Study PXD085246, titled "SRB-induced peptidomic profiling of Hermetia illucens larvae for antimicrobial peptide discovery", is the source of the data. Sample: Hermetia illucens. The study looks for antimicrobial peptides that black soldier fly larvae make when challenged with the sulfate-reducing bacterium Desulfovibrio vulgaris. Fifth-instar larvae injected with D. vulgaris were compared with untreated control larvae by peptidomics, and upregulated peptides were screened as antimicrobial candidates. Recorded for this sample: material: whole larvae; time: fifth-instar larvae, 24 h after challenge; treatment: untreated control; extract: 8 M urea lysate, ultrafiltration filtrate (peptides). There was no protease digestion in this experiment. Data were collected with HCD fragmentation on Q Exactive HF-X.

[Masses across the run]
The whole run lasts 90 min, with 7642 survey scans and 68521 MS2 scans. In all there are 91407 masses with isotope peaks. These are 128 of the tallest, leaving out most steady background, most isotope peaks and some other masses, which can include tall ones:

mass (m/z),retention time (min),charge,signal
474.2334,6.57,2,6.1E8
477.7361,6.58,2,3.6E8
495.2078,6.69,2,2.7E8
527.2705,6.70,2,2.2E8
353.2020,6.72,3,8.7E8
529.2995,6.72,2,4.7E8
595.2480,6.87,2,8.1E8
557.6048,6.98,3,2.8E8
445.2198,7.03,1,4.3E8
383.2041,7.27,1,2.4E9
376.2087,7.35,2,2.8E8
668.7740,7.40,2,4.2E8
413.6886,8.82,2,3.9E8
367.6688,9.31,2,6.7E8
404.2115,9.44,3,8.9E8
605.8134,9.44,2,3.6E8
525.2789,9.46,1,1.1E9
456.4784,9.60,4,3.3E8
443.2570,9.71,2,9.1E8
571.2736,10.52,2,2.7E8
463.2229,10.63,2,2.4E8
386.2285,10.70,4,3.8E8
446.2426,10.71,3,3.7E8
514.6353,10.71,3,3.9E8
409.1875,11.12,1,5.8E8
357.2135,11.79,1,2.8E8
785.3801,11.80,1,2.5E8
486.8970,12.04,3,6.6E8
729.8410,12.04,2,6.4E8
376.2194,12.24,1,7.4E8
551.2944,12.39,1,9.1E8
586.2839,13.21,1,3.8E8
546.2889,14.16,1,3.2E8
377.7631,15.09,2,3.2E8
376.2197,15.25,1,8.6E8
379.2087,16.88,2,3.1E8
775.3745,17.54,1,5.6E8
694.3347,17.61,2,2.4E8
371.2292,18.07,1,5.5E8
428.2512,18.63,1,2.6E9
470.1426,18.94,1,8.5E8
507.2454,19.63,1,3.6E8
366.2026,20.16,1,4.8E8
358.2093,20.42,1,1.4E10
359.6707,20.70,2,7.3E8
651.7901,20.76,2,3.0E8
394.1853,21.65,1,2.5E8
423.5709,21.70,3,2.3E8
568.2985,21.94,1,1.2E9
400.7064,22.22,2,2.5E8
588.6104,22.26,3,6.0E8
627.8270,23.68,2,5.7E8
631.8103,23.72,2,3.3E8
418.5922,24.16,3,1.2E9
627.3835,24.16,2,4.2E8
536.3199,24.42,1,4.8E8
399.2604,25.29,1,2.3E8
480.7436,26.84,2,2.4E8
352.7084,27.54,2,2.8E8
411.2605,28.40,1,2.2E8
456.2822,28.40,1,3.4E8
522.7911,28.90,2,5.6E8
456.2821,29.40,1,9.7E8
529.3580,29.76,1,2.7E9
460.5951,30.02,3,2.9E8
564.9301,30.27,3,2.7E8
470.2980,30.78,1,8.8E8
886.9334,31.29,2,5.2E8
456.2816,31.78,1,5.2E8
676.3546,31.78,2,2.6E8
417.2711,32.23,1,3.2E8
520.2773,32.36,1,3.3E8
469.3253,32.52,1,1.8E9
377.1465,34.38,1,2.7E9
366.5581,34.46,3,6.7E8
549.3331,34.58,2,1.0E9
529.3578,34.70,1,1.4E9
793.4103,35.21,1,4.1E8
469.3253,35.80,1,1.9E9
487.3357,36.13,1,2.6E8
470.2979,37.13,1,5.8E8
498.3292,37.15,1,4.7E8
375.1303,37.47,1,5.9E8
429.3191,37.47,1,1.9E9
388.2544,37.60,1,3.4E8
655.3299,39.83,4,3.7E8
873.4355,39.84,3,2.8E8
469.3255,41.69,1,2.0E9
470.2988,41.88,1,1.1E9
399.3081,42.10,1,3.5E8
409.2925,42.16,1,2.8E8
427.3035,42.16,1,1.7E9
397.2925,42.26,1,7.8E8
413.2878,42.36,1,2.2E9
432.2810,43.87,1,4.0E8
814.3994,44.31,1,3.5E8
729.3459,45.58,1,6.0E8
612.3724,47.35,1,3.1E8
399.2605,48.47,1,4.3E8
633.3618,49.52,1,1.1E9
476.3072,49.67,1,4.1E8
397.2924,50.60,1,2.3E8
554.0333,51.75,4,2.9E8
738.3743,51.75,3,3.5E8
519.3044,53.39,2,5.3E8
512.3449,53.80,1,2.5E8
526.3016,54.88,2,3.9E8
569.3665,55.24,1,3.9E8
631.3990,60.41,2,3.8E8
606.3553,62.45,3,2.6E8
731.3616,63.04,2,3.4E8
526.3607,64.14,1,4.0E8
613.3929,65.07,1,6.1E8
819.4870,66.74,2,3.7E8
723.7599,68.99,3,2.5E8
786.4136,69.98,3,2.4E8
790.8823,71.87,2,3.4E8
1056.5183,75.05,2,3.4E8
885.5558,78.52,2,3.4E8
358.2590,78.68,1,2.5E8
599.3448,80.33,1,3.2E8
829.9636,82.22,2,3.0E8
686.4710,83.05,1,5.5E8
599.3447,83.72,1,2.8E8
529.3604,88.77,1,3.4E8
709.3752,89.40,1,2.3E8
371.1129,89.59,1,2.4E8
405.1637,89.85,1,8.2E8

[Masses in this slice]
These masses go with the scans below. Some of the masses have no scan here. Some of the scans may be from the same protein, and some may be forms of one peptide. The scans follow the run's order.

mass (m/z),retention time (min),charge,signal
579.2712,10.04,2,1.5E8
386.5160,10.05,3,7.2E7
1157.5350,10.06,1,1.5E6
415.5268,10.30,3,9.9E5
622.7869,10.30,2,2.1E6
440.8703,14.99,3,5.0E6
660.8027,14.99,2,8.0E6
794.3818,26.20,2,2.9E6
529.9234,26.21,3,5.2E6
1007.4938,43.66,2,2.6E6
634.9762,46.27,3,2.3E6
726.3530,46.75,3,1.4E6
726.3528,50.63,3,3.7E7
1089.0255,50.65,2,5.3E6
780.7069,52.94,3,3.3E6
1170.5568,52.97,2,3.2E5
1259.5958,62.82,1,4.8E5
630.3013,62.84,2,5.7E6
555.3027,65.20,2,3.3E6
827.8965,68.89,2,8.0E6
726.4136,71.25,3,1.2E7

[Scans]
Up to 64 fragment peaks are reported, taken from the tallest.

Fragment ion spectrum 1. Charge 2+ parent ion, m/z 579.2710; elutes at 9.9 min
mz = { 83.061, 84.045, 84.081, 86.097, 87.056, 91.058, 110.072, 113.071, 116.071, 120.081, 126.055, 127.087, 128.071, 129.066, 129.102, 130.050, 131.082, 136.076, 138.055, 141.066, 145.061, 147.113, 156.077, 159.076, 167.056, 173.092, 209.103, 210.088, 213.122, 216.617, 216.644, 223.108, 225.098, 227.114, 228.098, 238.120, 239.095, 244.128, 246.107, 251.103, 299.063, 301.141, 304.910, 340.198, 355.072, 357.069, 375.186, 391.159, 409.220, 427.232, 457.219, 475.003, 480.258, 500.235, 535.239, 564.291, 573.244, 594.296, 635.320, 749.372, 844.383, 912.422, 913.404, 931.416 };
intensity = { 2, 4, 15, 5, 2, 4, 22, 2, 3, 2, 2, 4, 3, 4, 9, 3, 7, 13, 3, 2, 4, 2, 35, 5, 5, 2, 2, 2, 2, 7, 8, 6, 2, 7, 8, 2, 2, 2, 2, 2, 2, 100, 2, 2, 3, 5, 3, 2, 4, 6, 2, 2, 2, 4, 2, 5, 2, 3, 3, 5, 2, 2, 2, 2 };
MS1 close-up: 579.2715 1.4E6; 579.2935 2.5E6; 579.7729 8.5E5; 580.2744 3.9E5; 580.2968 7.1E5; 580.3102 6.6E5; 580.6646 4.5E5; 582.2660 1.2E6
Top hit: ASSYNAHSIAH, very high
Marked peaks: imm. L/I at 86.097 | imm. N at 87.056 | imm. H at 110.072 | a2 at 131.082 | imm. Y at 136.076 | b2-H2O at 141.066 | y1 at 156.077 | b2 at 159.076 | y2-H2O at 209.103 | y2 at 227.114 | b3-H2O at 228.098 | b3 at 246.107 | y3 at 340.198 | y7++ at 375.186 | b4-H2O at 391.159 | y4-H2O at 409.220 | y4 at 427.232 | b9-H2O++ at 457.219 | y9++ at 500.235 | y10-NH3++ at 535.239 | y5 at 564.291 | y6 at 635.320 | y7 at 749.372 | y8 at 912.422 | b9-H2O at 913.404 | b9 at 931.416

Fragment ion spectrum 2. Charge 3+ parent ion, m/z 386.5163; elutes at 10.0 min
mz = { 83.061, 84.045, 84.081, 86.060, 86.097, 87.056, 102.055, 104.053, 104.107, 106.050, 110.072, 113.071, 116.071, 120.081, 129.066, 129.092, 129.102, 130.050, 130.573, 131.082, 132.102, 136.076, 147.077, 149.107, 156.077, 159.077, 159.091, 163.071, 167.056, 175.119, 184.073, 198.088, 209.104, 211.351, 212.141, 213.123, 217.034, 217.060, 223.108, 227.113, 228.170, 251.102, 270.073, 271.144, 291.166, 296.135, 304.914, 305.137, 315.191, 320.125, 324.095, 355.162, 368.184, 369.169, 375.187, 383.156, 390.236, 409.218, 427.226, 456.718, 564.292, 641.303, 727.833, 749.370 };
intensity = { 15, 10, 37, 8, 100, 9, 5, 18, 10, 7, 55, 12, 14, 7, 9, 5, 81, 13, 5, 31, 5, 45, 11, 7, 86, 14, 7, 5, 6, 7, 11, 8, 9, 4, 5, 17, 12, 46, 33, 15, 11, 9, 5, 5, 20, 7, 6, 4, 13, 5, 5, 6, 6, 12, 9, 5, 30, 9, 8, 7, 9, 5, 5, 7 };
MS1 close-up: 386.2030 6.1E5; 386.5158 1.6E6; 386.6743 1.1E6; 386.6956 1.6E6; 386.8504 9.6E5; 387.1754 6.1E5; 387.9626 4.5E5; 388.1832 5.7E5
The same neutral mass as scan 1, in a different charge state and at about the same time. Recurring here: scan 1's b2, y1, y2, y4, y5, y7 and y7++.
Top hit: ASSYNAHSIAH, very high
Marked peaks: imm. L/I at 86.097 | imm. N at 87.056 | imm. H at 110.072 | a2 at 131.082 | imm. Y at 136.076 | y1 at 156.077 | b2 at 159.077 | y2-H2O at 209.104 | y2 at 227.113 | AHS internal at 296.135 | y7++ at 375.187 | y4-H2O at 409.218 | y4 at 427.226 | y8++ at 456.718 | y5 at 564.292 | y7 at 749.370

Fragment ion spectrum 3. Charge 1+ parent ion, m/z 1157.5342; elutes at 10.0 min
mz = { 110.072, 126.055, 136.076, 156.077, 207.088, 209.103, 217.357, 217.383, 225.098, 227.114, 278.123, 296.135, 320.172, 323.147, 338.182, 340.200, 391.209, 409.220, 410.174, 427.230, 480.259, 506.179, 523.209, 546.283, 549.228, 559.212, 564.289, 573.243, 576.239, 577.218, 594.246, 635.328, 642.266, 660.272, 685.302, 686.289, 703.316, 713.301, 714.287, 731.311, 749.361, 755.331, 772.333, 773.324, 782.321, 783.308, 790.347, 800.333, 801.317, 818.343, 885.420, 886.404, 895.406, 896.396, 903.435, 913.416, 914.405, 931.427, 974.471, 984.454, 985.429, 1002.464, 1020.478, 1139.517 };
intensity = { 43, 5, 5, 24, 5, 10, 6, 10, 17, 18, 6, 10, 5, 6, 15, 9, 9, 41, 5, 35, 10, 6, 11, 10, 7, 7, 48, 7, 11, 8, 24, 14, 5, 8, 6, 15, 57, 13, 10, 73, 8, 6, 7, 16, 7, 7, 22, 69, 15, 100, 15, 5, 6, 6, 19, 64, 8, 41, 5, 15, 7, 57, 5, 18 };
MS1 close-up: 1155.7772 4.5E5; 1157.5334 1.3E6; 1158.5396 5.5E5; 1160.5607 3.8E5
The same neutral mass as scan 2, in a different charge state and at about the same time. Shared peaks include that scan's y1, y2, y4 and y5.
Top hit: ASSYNAHSIAH, very high
Marked peaks: imm. H at 110.072 | imm. Y at 136.076 | y1 at 156.077 | HS-H2O internal at 207.088 | y2-H2O at 209.103 | HS internal at 225.098 | y2 at 227.114 | AHS-H2O internal at 278.123 | AHS internal at 296.135 | HSI-H2O internal at 320.172 | NAH internal at 323.147 | HSI internal at 338.182 | y3 at 340.200 | y4-H2O at 409.220 | y4 at 427.230 | y5-H2O at 546.283 | y5 at 564.289 | b6-H2O at 576.239 | b6 at 594.246 | y6 at 635.328 | a7 at 703.316 | b7-H2O at 713.301 | b7-NH3 at 714.287 | b7 at 731.311 | a8 at 790.347 | b8-H2O at 800.333 | b8-NH3 at 801.317 | b8 at 818.343 | y8-NH3 at 895.406 | a9 at 903.435 | b9-H2O at 913.416 | b9-NH3 at 914.405 | b9 at 931.427 | a10 at 974.471 | b10-H2O at 984.454 | b10-NH3 at 985.429 | b10 at 1002.464 | parent-H2O at 1139.517

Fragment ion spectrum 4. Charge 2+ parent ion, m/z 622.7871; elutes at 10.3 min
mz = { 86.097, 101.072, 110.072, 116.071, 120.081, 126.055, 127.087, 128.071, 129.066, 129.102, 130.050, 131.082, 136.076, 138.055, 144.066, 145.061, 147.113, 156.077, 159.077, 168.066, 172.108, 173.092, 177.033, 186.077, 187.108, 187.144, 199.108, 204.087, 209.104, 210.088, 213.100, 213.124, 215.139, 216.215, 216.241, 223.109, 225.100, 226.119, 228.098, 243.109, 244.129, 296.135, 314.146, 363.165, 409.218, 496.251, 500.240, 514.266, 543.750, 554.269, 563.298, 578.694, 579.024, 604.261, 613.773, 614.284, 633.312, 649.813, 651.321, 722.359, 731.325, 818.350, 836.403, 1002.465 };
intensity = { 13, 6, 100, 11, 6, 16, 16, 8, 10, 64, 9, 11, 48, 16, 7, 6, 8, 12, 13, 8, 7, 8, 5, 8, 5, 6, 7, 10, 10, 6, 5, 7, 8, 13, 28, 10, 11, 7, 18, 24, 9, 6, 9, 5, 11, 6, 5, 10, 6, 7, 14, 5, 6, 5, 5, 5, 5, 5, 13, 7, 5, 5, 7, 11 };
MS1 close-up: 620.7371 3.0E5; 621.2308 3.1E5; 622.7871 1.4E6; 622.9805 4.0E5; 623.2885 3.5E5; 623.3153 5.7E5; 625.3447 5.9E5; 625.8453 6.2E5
Relative to scan 1, this peptide measures about 87.03 Da heavier. The peaks in common include scan 1's b2. Moved by the same mass: that scan's y1 to 243.109 (y2 here), y2 to 314.146 (y3 here), y4 to 514.266 (y5 here), y5 to 651.321 (y6 here), y6 to 722.359 (y7 here).
Top hit: ASSYNAHSIAHS, very high
Marked peaks: imm. L/I at 86.097 | imm. H at 110.072 | a2 at 131.082 | imm. Y at 136.076 | b2 at 159.077 | AH internal at 209.104 | y2-H2O at 225.100 | b3-H2O at 228.098 | y2 at 243.109 | y3-H2O at 296.135 | y3 at 314.146 | y4-H2O at 409.218 | y5-H2O at 496.251 | y9++ at 500.240 | y5 at 514.266 | y10++ at 543.750 | y6-H2O at 633.312 | y6 at 651.321 | y7 at 722.359 | b8 at 818.350 | y8 at 836.403 | b10 at 1002.465

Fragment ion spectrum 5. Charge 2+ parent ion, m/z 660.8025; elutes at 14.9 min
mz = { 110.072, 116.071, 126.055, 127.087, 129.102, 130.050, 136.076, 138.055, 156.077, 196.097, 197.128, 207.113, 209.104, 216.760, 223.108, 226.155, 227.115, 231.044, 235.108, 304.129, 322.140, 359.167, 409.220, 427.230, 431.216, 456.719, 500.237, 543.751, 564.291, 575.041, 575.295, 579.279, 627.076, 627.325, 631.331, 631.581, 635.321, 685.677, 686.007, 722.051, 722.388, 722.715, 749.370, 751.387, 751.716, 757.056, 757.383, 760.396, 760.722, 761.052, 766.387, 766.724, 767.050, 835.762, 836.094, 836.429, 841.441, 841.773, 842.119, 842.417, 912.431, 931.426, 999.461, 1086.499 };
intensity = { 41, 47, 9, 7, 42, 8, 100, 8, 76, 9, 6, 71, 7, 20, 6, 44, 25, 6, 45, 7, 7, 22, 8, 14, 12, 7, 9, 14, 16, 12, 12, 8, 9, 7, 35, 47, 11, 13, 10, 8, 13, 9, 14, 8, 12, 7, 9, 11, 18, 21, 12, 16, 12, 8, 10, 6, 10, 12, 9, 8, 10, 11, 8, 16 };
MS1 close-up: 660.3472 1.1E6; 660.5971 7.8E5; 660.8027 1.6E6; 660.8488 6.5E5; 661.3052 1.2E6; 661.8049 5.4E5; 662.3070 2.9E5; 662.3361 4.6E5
Relative to scan 1, the neutral mass is about 163.06 Da heavier. The peaks in common include that scan's y1, y2, y4, y5, y6, y7, y8 and y9++. Shifted by that mass, divided by the ion's charge: scan 1's b2 to 322.140 (b3 here), y7++ to 456.719 (y8++ here).
Top hit: YASSYNAHSIAH, very high
Marked peaks: imm. H at 110.072 | imm. Y at 136.076 | y1 at 156.077 | a2 at 207.113 | y2-H2O at 209.104 | y2 at 227.115 | b2 at 235.108 | b3-H2O at 304.129 | b3 at 322.140 | y4-H2O at 409.220 | y4 at 427.230 | y8++ at 456.719 | y9++ at 500.237 | y10++ at 543.751 | y5 at 564.291 | y11++ at 579.279 | y6 at 635.321 | y7 at 749.370 | y8 at 912.431 | y9 at 999.461 | y10 at 1086.499

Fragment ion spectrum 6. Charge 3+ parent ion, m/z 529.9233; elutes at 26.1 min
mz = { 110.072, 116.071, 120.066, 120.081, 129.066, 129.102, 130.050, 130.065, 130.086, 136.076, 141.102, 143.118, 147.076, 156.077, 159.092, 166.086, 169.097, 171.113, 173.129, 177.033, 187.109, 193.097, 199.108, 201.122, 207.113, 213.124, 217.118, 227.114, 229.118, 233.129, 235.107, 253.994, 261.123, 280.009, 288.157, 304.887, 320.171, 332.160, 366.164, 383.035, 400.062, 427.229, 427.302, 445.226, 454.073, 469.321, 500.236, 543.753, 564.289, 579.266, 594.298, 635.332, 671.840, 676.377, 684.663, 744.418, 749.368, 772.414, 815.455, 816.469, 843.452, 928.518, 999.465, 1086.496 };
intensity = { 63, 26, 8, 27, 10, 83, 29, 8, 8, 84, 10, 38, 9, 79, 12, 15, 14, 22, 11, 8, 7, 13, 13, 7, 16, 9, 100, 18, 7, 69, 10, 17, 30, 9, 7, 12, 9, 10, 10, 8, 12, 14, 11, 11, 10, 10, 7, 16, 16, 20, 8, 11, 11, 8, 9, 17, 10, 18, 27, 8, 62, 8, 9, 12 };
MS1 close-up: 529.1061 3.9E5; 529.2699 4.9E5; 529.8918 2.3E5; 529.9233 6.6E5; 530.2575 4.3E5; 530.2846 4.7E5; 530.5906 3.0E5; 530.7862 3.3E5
Relative to scan 5, the neutral mass is about 267.16 Da heavier. Shared peaks include that scan's y5, y6, y7, y9, y9++, y10, y10++ and y11++.
Top hit: VAPYASSYNAHSIAH, very high
Marked peaks: imm. H at 110.072 | imm. Y at 136.076 | a2 at 143.118 | y1 at 156.077 | b2 at 171.113 | y2 at 227.114 | APY internal at 332.160 | y4 at 427.229 | y9++ at 500.236 | y10++ at 543.753 | y5 at 564.289 | y11++ at 579.266 | y6 at 635.332 | y7 at 749.368 | y9 at 999.465 | y10 at 1086.496

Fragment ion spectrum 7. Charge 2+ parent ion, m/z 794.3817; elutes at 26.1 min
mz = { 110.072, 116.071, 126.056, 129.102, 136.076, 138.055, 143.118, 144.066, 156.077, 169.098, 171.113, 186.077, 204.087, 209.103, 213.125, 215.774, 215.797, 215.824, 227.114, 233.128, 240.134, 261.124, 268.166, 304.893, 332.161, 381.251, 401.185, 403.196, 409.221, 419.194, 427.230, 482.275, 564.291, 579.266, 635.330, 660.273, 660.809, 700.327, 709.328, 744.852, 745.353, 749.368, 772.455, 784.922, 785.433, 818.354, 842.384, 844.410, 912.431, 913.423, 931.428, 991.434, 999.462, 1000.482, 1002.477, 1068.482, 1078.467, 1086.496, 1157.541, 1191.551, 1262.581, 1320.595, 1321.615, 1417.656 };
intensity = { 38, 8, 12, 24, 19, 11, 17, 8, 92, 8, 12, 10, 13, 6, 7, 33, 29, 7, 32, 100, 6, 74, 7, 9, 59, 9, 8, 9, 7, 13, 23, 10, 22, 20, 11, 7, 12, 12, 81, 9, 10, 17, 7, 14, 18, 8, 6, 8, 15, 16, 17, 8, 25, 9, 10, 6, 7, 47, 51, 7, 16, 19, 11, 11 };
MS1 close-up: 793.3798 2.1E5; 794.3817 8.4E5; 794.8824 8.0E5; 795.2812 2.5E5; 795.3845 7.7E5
The same neutral mass as scan 6, at another charge and at about the same time. Recurring here: scan 6's y2, y4, y5, y6, y7, y9, y10 and y11++.
Top hit: VAPYASSYNAHSIAH, very high
Marked peaks: imm. H at 110.072 | imm. Y at 136.076 | a2 at 143.118 | y1 at 156.077 | AP internal at 169.098 | b2 at 171.113 | y2-H2O at 209.103 | y2 at 227.114 | PY-CO internal at 233.128 | PY internal at 261.124 | b3 at 268.166 | APY internal at 332.161 | APYA internal at 403.196 | y4-H2O at 409.221 | PYAS internal at 419.194 | y4 at 427.230 | y5 at 564.291 | y11++ at 579.266 | y6 at 635.330 | y12++ at 660.809 | y13-H2O++ at 700.327 | y13++ at 709.328 | y14++ at 744.852 | y14++ iso1 at 745.353 | y7 at 749.368 | y8 at 912.431 | y9 at 999.462 | y10-H2O at 1068.482 | y10 at 1086.496 | y11 at 1157.541 | y12 at 1320.595 | y13 at 1417.656

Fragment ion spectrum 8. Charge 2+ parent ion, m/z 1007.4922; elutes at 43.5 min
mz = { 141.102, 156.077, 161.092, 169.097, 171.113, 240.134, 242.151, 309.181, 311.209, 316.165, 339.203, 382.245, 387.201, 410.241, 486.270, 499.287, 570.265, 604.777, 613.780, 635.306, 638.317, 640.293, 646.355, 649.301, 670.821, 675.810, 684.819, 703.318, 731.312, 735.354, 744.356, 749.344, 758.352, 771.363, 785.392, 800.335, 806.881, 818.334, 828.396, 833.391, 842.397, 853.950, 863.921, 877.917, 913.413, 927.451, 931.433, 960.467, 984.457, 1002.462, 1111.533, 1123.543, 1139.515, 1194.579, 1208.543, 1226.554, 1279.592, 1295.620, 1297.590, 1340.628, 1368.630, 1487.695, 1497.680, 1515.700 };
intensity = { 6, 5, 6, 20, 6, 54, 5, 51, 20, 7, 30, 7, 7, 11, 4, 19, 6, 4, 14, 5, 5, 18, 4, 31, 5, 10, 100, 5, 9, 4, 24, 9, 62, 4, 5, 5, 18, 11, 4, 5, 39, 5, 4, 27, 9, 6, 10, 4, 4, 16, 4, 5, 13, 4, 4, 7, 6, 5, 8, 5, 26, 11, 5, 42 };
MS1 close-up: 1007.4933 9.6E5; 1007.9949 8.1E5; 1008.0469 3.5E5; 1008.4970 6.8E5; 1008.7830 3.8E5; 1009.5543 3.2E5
Against scan 3, the neutral mass is about 856.44 Da heavier. Shared peaks include that scan's b7, b9 and b10.
Top hit: ASSYNAHSIAHSAAFPAAVAA, very high
Marked peaks: PA-CO internal at 141.102 | y2 at 161.092 | PA internal at 169.097 | AV internal at 171.113 | PAA internal at 240.134 | y3-H2O at 242.151 | AFP internal at 316.165 | PAAV internal at 339.203 | AAFP internal at 387.201 | PAAVA internal at 410.241 | y6 at 499.287 | b11++ at 570.265 | b12-H2O++ at 604.777 | b12++ at 613.780 | b13-H2O++ at 640.293 | y7 at 646.355 | b13++ at 649.301 | b14-H2O++ at 675.810 | b14++ at 684.819 | a7 at 703.318 | b7 at 731.312 | b15-H2O++ at 749.344 | b15++ at 758.352 | b8-H2O at 800.335 | b16++ at 806.881 | b17-H2O++ at 833.391 | b17++ at 842.397 | b18++ at 877.917 | b9-H2O at 913.413 | b19++ at 927.451 | b9 at 931.433 | b10-H2O at 984.457 | b10 at 1002.462 | a11 at 1111.533 | b11 at 1139.515 | b12-H2O at 1208.543 | b12 at 1226.554 | b13-H2O at 1279.592 | b13 at 1297.590 | a14 at 1340.628 | b14 at 1368.630 | a15 at 1487.695 | b15-H2O at 1497.680 | b15 at 1515.700

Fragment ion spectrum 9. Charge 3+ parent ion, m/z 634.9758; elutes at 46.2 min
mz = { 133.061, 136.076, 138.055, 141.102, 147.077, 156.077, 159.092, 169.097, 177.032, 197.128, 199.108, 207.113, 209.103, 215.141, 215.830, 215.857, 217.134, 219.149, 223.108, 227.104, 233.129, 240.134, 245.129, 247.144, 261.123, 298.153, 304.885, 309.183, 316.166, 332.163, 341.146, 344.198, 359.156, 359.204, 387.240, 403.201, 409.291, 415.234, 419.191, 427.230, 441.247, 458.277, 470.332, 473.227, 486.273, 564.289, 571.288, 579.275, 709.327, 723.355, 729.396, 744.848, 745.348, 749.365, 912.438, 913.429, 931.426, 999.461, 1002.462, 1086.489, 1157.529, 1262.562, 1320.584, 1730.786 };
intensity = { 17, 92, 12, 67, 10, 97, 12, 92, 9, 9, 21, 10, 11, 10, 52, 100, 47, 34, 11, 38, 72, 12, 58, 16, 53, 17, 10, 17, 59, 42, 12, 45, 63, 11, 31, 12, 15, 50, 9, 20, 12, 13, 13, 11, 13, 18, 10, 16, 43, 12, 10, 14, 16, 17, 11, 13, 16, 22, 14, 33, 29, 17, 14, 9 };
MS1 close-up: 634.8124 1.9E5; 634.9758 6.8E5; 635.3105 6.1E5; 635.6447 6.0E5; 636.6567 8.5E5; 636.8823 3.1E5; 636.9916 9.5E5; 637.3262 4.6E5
Compared with scan 7, the neutral mass is about 315.16 Da heavier. Shared peaks include that scan's y8, y9, y10, y11, y11++, y12, y13++ and y14++. Shifted by that mass: that scan's b2 to 486.273 (b5 here).
Top hit: APFVAPYASSYNAHSIAH, very high
Marked peaks: imm. Y at 136.076 | a2 at 141.102 | y1 at 156.077 | b2 at 169.097 | y2-H2O at 209.103 | PF-CO internal at 217.134 | FV-CO internal at 219.149 | PY-CO internal at 233.129 | PF internal at 245.129 | FV internal at 247.144 | PY internal at 261.123 | b3-H2O at 298.153 | b3 at 316.166 | APY internal at 332.163 | PFV internal at 344.198 | a4 at 387.240 | b4 at 415.234 | PYAS internal at 419.191 | y4 at 427.230 | a5 at 458.277 | b5 at 486.273 | y5 at 564.289 | y11++ at 579.275 | y13++ at 709.327 | y14++ at 744.848 | y14++ iso1 at 745.348 | y7 at 749.365 | y8 at 912.438 | y9 at 999.461 | y10 at 1086.489 | y11 at 1157.529 | y12 at 1320.584

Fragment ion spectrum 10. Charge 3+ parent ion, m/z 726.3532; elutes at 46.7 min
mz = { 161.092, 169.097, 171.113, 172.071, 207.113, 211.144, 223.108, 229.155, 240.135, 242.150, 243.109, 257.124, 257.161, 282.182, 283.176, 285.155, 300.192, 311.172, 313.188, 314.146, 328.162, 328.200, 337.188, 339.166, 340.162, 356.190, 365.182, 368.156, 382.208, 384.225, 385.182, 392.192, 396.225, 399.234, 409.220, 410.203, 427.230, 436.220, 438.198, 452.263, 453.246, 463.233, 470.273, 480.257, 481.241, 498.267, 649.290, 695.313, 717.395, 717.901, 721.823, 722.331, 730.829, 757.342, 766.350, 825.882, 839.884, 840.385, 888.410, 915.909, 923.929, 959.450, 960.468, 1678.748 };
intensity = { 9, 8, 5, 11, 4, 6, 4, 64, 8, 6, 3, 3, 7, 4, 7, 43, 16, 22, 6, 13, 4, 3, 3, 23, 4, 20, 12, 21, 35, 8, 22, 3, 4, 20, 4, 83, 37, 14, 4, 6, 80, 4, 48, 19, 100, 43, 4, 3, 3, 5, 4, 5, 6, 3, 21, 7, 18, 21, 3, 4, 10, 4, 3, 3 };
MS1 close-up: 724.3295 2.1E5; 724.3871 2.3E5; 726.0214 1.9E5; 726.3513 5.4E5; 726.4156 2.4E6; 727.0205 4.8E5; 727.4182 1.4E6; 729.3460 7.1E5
Against scan 8, this peptide measures about 163.07 Da heavier. The peaks in common include scan 8's y2. Shifted by that mass, divided by the ion's charge: scan 8's b12++ to 695.313 (b13++ here), b13++ to 730.829 (b14++ here), b14++ to 766.350 (b15++ here), b15 to 1678.748 (b16 here), b15++ to 839.884 (b16++ here).
Top hit: YASSYNAHSIAHSAAFPAAVAA, high
Marked peaks: y2 at 161.092 | a2 at 207.113 | y3-H2O at 242.150 | y4-H2O at 313.188 | b13++ at 695.313 | y8 at 717.395 | b14-H2O++ at 721.823 | b14-H2O++ iso1 at 722.331 | b14++ at 730.829 | b15-H2O++ at 757.342 | b15++ at 766.350 | b16++ at 839.884 | b16++ iso1 at 840.385 | b17++ at 888.410 | b18++ at 923.929 | b19++ at 959.450 | b16 at 1678.748

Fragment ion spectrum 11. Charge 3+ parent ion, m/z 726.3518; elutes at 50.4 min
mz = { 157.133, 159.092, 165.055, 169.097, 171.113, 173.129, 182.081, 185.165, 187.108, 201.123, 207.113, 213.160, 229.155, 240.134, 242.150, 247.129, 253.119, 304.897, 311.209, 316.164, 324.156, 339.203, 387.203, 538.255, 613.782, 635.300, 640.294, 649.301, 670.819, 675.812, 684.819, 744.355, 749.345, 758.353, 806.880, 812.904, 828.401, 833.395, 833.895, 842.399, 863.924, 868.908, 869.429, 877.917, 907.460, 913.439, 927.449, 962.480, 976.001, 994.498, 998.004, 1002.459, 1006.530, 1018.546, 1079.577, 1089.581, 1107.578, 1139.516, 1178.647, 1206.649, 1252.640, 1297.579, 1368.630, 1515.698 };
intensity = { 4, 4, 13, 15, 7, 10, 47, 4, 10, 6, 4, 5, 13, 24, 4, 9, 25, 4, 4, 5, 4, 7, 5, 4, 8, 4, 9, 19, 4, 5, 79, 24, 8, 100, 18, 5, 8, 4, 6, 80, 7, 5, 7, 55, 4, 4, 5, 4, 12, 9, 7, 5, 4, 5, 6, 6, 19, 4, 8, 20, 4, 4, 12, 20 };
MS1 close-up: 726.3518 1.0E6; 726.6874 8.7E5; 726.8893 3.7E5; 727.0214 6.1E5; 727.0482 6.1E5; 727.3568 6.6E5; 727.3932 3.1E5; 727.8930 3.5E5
Compared with scan 8, the neutral mass is about 163.06 Da heavier. The peaks in common include that scan's b14, b14++, b15, b15++, b16++, b17++, b18++ and b19++. Shifted by that mass: scan 8's y2 to 324.156 (y3 here).
Top hit: ASSYNAHSIAHSAAFPAAVAAY, very high
Marked peaks: PA internal at 169.097 | AV internal at 171.113 | SI-CO internal at 173.129 | y1 at 182.081 | SI internal at 201.123 | PAA internal at 240.134 | AAV internal at 242.150 | y2 at 253.119 | AFP internal at 316.164 | y3 at 324.156 | PAAV internal at 339.203 | AAFP internal at 387.203 | b12++ at 613.782 | b13-H2O++ at 640.294 | b13++ at 649.301 | b14-H2O++ at 675.812 | b14++ at 684.819 | b15-H2O++ at 749.345 | b15++ at 758.353 | b16++ at 806.880 | b17-H2O++ at 833.395 | b17-H2O++ iso1 at 833.895 | b17++ at 842.399 | b18-H2O++ at 868.908 | b18++ at 877.917 | b19++ at 927.449 | b10 at 1002.459 | b11 at 1139.516 | b14 at 1368.630 | b15 at 1515.698

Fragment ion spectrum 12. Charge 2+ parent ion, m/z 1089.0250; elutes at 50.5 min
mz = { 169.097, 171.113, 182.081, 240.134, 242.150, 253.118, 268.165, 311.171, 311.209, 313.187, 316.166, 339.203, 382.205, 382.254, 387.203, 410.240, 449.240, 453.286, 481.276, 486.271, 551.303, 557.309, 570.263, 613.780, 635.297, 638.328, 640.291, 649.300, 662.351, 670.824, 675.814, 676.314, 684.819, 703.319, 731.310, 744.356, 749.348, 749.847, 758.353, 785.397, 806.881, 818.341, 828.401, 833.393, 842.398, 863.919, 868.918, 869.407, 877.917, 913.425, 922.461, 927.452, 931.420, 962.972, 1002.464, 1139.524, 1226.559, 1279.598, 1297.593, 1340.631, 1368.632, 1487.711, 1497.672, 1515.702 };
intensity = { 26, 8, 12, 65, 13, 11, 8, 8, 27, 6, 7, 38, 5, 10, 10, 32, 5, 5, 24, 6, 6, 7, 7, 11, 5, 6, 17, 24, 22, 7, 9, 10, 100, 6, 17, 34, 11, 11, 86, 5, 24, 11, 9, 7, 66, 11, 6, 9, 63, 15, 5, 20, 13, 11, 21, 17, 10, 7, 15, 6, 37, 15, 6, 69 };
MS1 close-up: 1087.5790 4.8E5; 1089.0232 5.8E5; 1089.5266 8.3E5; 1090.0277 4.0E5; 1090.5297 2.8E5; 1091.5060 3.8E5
Same neutral mass as scan 11, at another charge and at about the same time. Recurring here: scan 11's b15, b15++, b16++, b17++, b18++, b19++, y1 and y2.
Top hit: ASSYNAHSIAHSAAFPAAVAAY, very high
Marked peaks: PA internal at 169.097 | AV internal at 171.113 | y1 at 182.081 | PAA internal at 240.134 | AAV internal at 242.150 | y2 at 253.118 | AAVA internal at 313.187 | AFP internal at 316.166 | PAAV internal at 339.203 | AAFP internal at 387.203 | PAAVA internal at 410.240 | PAAVAA internal at 481.276 | b11++ at 570.263 | b12++ at 613.780 | b13-H2O++ at 640.291 | b13++ at 649.300 | y7 at 662.351 | b14-H2O++ at 675.814 | b14-H2O++ iso1 at 676.314 | b14++ at 684.819 | a7 at 703.319 | b7 at 731.310 | b15-H2O++ at 749.348 | b15-H2O++ iso1 at 749.847 | b15++ at 758.353 | b16++ at 806.881 | b8 at 818.341 | b17-H2O++ at 833.393 | b17++ at 842.398 | b18-H2O++ at 868.918 | b18-NH3++ at 869.407 | b18++ at 877.917 | b9-H2O at 913.425 | b19++ at 927.452 | b9 at 931.420 | b20++ at 962.972 | b10 at 1002.464 | b11 at 1139.524 | b12 at 1226.559 | b13 at 1297.593 | a14 at 1340.631 | b14 at 1368.632 | a15 at 1487.711 | b15 at 1515.702

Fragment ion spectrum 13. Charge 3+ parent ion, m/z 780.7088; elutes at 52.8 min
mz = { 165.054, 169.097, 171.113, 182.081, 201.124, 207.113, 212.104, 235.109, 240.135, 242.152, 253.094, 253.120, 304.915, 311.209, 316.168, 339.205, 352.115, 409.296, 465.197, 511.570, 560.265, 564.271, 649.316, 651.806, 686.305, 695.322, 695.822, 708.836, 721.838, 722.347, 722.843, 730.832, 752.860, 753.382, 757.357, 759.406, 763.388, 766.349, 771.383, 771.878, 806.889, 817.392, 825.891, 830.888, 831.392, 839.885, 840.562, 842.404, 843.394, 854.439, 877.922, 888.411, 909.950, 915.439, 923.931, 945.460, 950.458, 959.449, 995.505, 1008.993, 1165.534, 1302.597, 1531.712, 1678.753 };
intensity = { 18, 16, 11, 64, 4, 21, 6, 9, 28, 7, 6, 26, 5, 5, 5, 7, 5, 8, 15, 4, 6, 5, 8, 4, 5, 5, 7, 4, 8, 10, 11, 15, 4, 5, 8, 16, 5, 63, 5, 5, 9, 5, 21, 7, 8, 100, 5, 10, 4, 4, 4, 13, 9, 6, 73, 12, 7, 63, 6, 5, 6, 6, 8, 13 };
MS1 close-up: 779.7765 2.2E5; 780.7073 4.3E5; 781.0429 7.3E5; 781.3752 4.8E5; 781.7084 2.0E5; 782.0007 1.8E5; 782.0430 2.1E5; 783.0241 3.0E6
Compared with scan 10, the neutral mass is about 163.07 Da heavier. Recurring here: scan 10's b13++, b14++, b15++, b16, b16++, b17++, b18++ and b19++.
Top hit: YASSYNAHSIAHSAAFPAAVAAY, very high
Marked peaks: PA internal at 169.097 | AV internal at 171.113 | y1 at 182.081 | SI internal at 201.124 | a2 at 207.113 | b2 at 235.109 | PAA internal at 240.135 | AAV internal at 242.152 | y2 at 253.120 | AFP internal at 316.168 | PAAV internal at 339.205 | b12++ at 651.806 | b13-H2O++ at 686.305 | b13++ at 695.322 | b13++ iso1 at 695.822 | b14-H2O++ at 721.838 | b14++ at 730.832 | b15-H2O++ at 757.357 | b15++ at 766.349 | b16-H2O++ at 830.888 | b16-H2O++ iso1 at 831.392 | b16++ at 839.885 | b17++ at 888.411 | b18++ at 923.931 | b19-H2O++ at 950.458 | b19++ at 959.449 | b20++ at 1008.993 | b11 at 1165.534 | b12 at 1302.597 | b15 at 1531.712 | b16 at 1678.753

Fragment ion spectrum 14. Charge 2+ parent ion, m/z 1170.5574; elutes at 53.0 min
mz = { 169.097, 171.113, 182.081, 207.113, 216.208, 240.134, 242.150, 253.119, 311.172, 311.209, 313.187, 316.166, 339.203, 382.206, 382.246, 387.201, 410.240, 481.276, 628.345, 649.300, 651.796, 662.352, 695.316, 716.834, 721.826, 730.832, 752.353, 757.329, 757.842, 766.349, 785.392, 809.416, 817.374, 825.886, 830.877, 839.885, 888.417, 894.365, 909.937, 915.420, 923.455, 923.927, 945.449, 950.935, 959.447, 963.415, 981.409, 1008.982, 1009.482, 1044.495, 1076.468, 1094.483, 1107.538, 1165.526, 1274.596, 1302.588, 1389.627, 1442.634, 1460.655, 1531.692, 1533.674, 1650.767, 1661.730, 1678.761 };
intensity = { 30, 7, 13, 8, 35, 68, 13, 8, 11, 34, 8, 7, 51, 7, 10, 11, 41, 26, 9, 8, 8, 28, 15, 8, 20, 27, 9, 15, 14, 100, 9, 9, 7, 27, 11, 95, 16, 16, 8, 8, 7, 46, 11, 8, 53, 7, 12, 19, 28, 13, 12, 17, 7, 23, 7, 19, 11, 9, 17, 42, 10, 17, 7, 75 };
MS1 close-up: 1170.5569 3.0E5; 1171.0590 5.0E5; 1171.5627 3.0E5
Same neutral mass as scan 13, at another charge and at about the same time. Recurring here: scan 13's b16, b16++, b17++, b18++, b19++, b20++, y1 and y2.
Top hit: YASSYNAHSIAHSAAFPAAVAAY, very high
Marked peaks: PA internal at 169.097 | AV internal at 171.113 | y1 at 182.081 | a2 at 207.113 | PAA internal at 240.134 | AAV internal at 242.150 | y2 at 253.119 | AAVA internal at 313.187 | AFP internal at 316.166 | PAAV internal at 339.203 | AAFP internal at 387.201 | PAAVA internal at 410.240 | PAAVAA internal at 481.276 | b12++ at 651.796 | y7 at 662.352 | b13++ at 695.316 | b14-H2O++ at 721.826 | b14++ at 730.832 | b15-NH3++ at 757.842 | b15++ at 766.349 | y8 at 809.416 | b16-H2O++ at 830.877 | b16++ at 839.885 | b17++ at 888.417 | b8 at 894.365 | b18-NH3++ at 915.420 | b18++ at 923.927 | b19-NH3++ at 950.935 | b19++ at 959.447 | b9 at 981.409 | b20++ at 1008.982 | b20++ iso1 at 1009.482 | b21++ at 1044.495 | b10 at 1094.483 | b11 at 1165.526 | a12 at 1274.596 | b12 at 1302.588 | b13 at 1389.627 | b14-H2O at 1442.634 | b14 at 1460.655 | b15 at 1531.692 | a16 at 1650.767 | b16-NH3 at 1661.730 | b16 at 1678.761

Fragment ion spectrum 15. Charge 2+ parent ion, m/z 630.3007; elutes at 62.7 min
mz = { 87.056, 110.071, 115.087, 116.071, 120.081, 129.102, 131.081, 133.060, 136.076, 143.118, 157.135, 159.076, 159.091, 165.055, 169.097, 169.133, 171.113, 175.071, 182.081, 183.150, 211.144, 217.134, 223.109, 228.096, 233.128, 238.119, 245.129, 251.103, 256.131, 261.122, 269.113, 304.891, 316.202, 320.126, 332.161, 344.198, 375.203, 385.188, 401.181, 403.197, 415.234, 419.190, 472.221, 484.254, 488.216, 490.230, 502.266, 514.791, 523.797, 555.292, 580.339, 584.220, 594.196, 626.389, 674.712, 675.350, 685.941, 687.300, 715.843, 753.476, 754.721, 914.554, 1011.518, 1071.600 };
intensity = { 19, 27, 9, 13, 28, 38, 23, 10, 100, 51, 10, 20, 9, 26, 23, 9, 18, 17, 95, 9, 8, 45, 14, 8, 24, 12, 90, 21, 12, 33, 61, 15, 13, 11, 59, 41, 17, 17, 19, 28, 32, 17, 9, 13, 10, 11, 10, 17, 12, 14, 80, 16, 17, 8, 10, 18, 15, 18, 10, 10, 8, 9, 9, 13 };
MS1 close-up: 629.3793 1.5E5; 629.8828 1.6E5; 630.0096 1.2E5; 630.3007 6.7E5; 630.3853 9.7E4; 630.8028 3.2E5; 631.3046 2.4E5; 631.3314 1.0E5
Top hit: SAPFVAPYASSY, very high
Marked peaks: imm. F at 120.081 | a2 at 131.081 | imm. Y at 136.076 | b2 at 159.076 | y1 at 182.081 | b3-H2O at 238.119 | y2-H2O at 251.103 | b3 at 256.131 | y2 at 269.113 | APY internal at 332.161 | PFV internal at 344.198 | a4 at 375.203 | b4-H2O at 385.188 | b4 at 403.197 | APFV internal at 415.234 | PYAS internal at 419.190 | b5-H2O at 484.254 | b5 at 502.266 | b6-H2O at 555.292 | PFVAPY internal at 675.350 | y6 at 687.300

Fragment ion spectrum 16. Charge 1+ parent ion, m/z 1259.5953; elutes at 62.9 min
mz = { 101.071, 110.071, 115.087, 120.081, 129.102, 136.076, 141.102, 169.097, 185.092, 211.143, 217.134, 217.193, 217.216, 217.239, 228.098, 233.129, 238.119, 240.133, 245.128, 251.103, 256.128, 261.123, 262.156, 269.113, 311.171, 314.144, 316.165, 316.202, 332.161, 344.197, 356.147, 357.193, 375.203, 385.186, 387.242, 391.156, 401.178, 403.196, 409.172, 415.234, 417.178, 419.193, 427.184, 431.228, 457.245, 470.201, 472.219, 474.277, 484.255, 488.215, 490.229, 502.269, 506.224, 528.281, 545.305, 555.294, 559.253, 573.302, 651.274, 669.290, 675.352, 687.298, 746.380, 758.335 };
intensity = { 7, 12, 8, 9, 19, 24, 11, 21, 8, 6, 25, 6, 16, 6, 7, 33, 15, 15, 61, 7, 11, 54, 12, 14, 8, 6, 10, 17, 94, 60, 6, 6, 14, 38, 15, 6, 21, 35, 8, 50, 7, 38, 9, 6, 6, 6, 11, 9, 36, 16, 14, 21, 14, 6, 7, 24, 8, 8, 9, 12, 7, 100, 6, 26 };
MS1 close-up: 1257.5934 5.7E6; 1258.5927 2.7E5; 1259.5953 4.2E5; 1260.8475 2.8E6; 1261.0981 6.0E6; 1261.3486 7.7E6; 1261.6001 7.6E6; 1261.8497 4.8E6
The same neutral mass as scan 15, in a different charge state and at about the same time. The peaks in common include scan 15's b3, b4, b5, y2 and y6.
Top hit: SAPFVAPYASSY, very high
Marked peaks: imm. F at 120.081 | imm. Y at 136.076 | y2-H2O at 251.103 | b3 at 256.128 | y2 at 269.113 | APF internal at 316.165 | APY internal at 332.161 | PFV internal at 344.197 | y3 at 356.147 | a4 at 375.203 | b4 at 403.196 | y4-H2O at 409.172 | APFV internal at 415.234 | PYAS internal at 419.193 | y4 at 427.184 | VAPY internal at 431.228 | b5 at 502.269 | PYASS internal at 506.224 | a6 at 545.305 | b6-H2O at 555.294 | b6 at 573.302 | y6-H2O at 669.290 | PFVAPY internal at 675.352 | y6 at 687.298 | y7 at 758.335

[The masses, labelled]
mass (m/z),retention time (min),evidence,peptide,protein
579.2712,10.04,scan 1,ASSYNAHSIAH,Cuticle protein 16.5 (A0A7R8YRB6)
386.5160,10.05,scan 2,ASSYNAHSIAH,Cuticle protein 16.5 (A0A7R8YRB6)
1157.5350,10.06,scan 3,ASSYNAHSIAH,Cuticle protein 16.5 (A0A7R8YRB6)
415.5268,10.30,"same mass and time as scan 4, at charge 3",ASSYNAHSIAHS,Cuticle protein 16.5 (A0A7R8YRB6)
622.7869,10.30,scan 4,ASSYNAHSIAHS,Cuticle protein 16.5 (A0A7R8YRB6)
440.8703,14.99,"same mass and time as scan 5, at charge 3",YASSYNAHSIAH,Cuticle protein 16.5 (A0A7R8YRB6)
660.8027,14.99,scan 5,YASSYNAHSIAH,Cuticle protein 16.5 (A0A7R8YRB6)
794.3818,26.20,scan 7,VAPYASSYNAHSIAH,Cuticle protein 16.5 (A0A7R8YRB6)
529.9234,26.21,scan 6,VAPYASSYNAHSIAH,Cuticle protein 16.5 (A0A7R8YRB6)
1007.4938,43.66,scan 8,ASSYNAHSIAHSAAFPAAVAA,Cuticle protein 16.5 (A0A7R8YRB6)
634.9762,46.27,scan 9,APFVAPYASSYNAHSIAH,Cuticle protein 16.5 (A0A7R8YRB6)
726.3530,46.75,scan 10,YASSYNAHSIAHSAAFPAAVAA,Cuticle protein 16.5 (A0A7R8YRB6)
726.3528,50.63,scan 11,ASSYNAHSIAHSAAFPAAVAAY,Cuticle protein 16.5 (A0A7R8YRB6)
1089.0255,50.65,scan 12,ASSYNAHSIAHSAAFPAAVAAY,Cuticle protein 16.5 (A0A7R8YRB6)
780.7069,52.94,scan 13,YASSYNAHSIAHSAAFPAAVAAY,Cuticle protein 16.5 (A0A7R8YRB6)
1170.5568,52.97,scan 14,YASSYNAHSIAHSAAFPAAVAAY,Cuticle protein 16.5 (A0A7R8YRB6)
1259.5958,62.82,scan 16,SAPFVAPYASSY,Cuticle protein 16.5 (A0A7R8YRB6)
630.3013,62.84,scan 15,SAPFVAPYASSY,Cuticle protein 16.5 (A0A7R8YRB6)
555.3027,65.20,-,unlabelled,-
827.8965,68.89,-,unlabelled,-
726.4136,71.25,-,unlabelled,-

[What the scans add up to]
- Scans 1, 2, 3, 4, 5, 6, 7, 8, 9, 10, 11, 12, 13, 14, 15 and 16: 10 peptides of Cuticle protein 16.5 (HERILL_LOCUS5703, A0A7R8YRB6). These scans cover residues 46-75 of its 129 residues.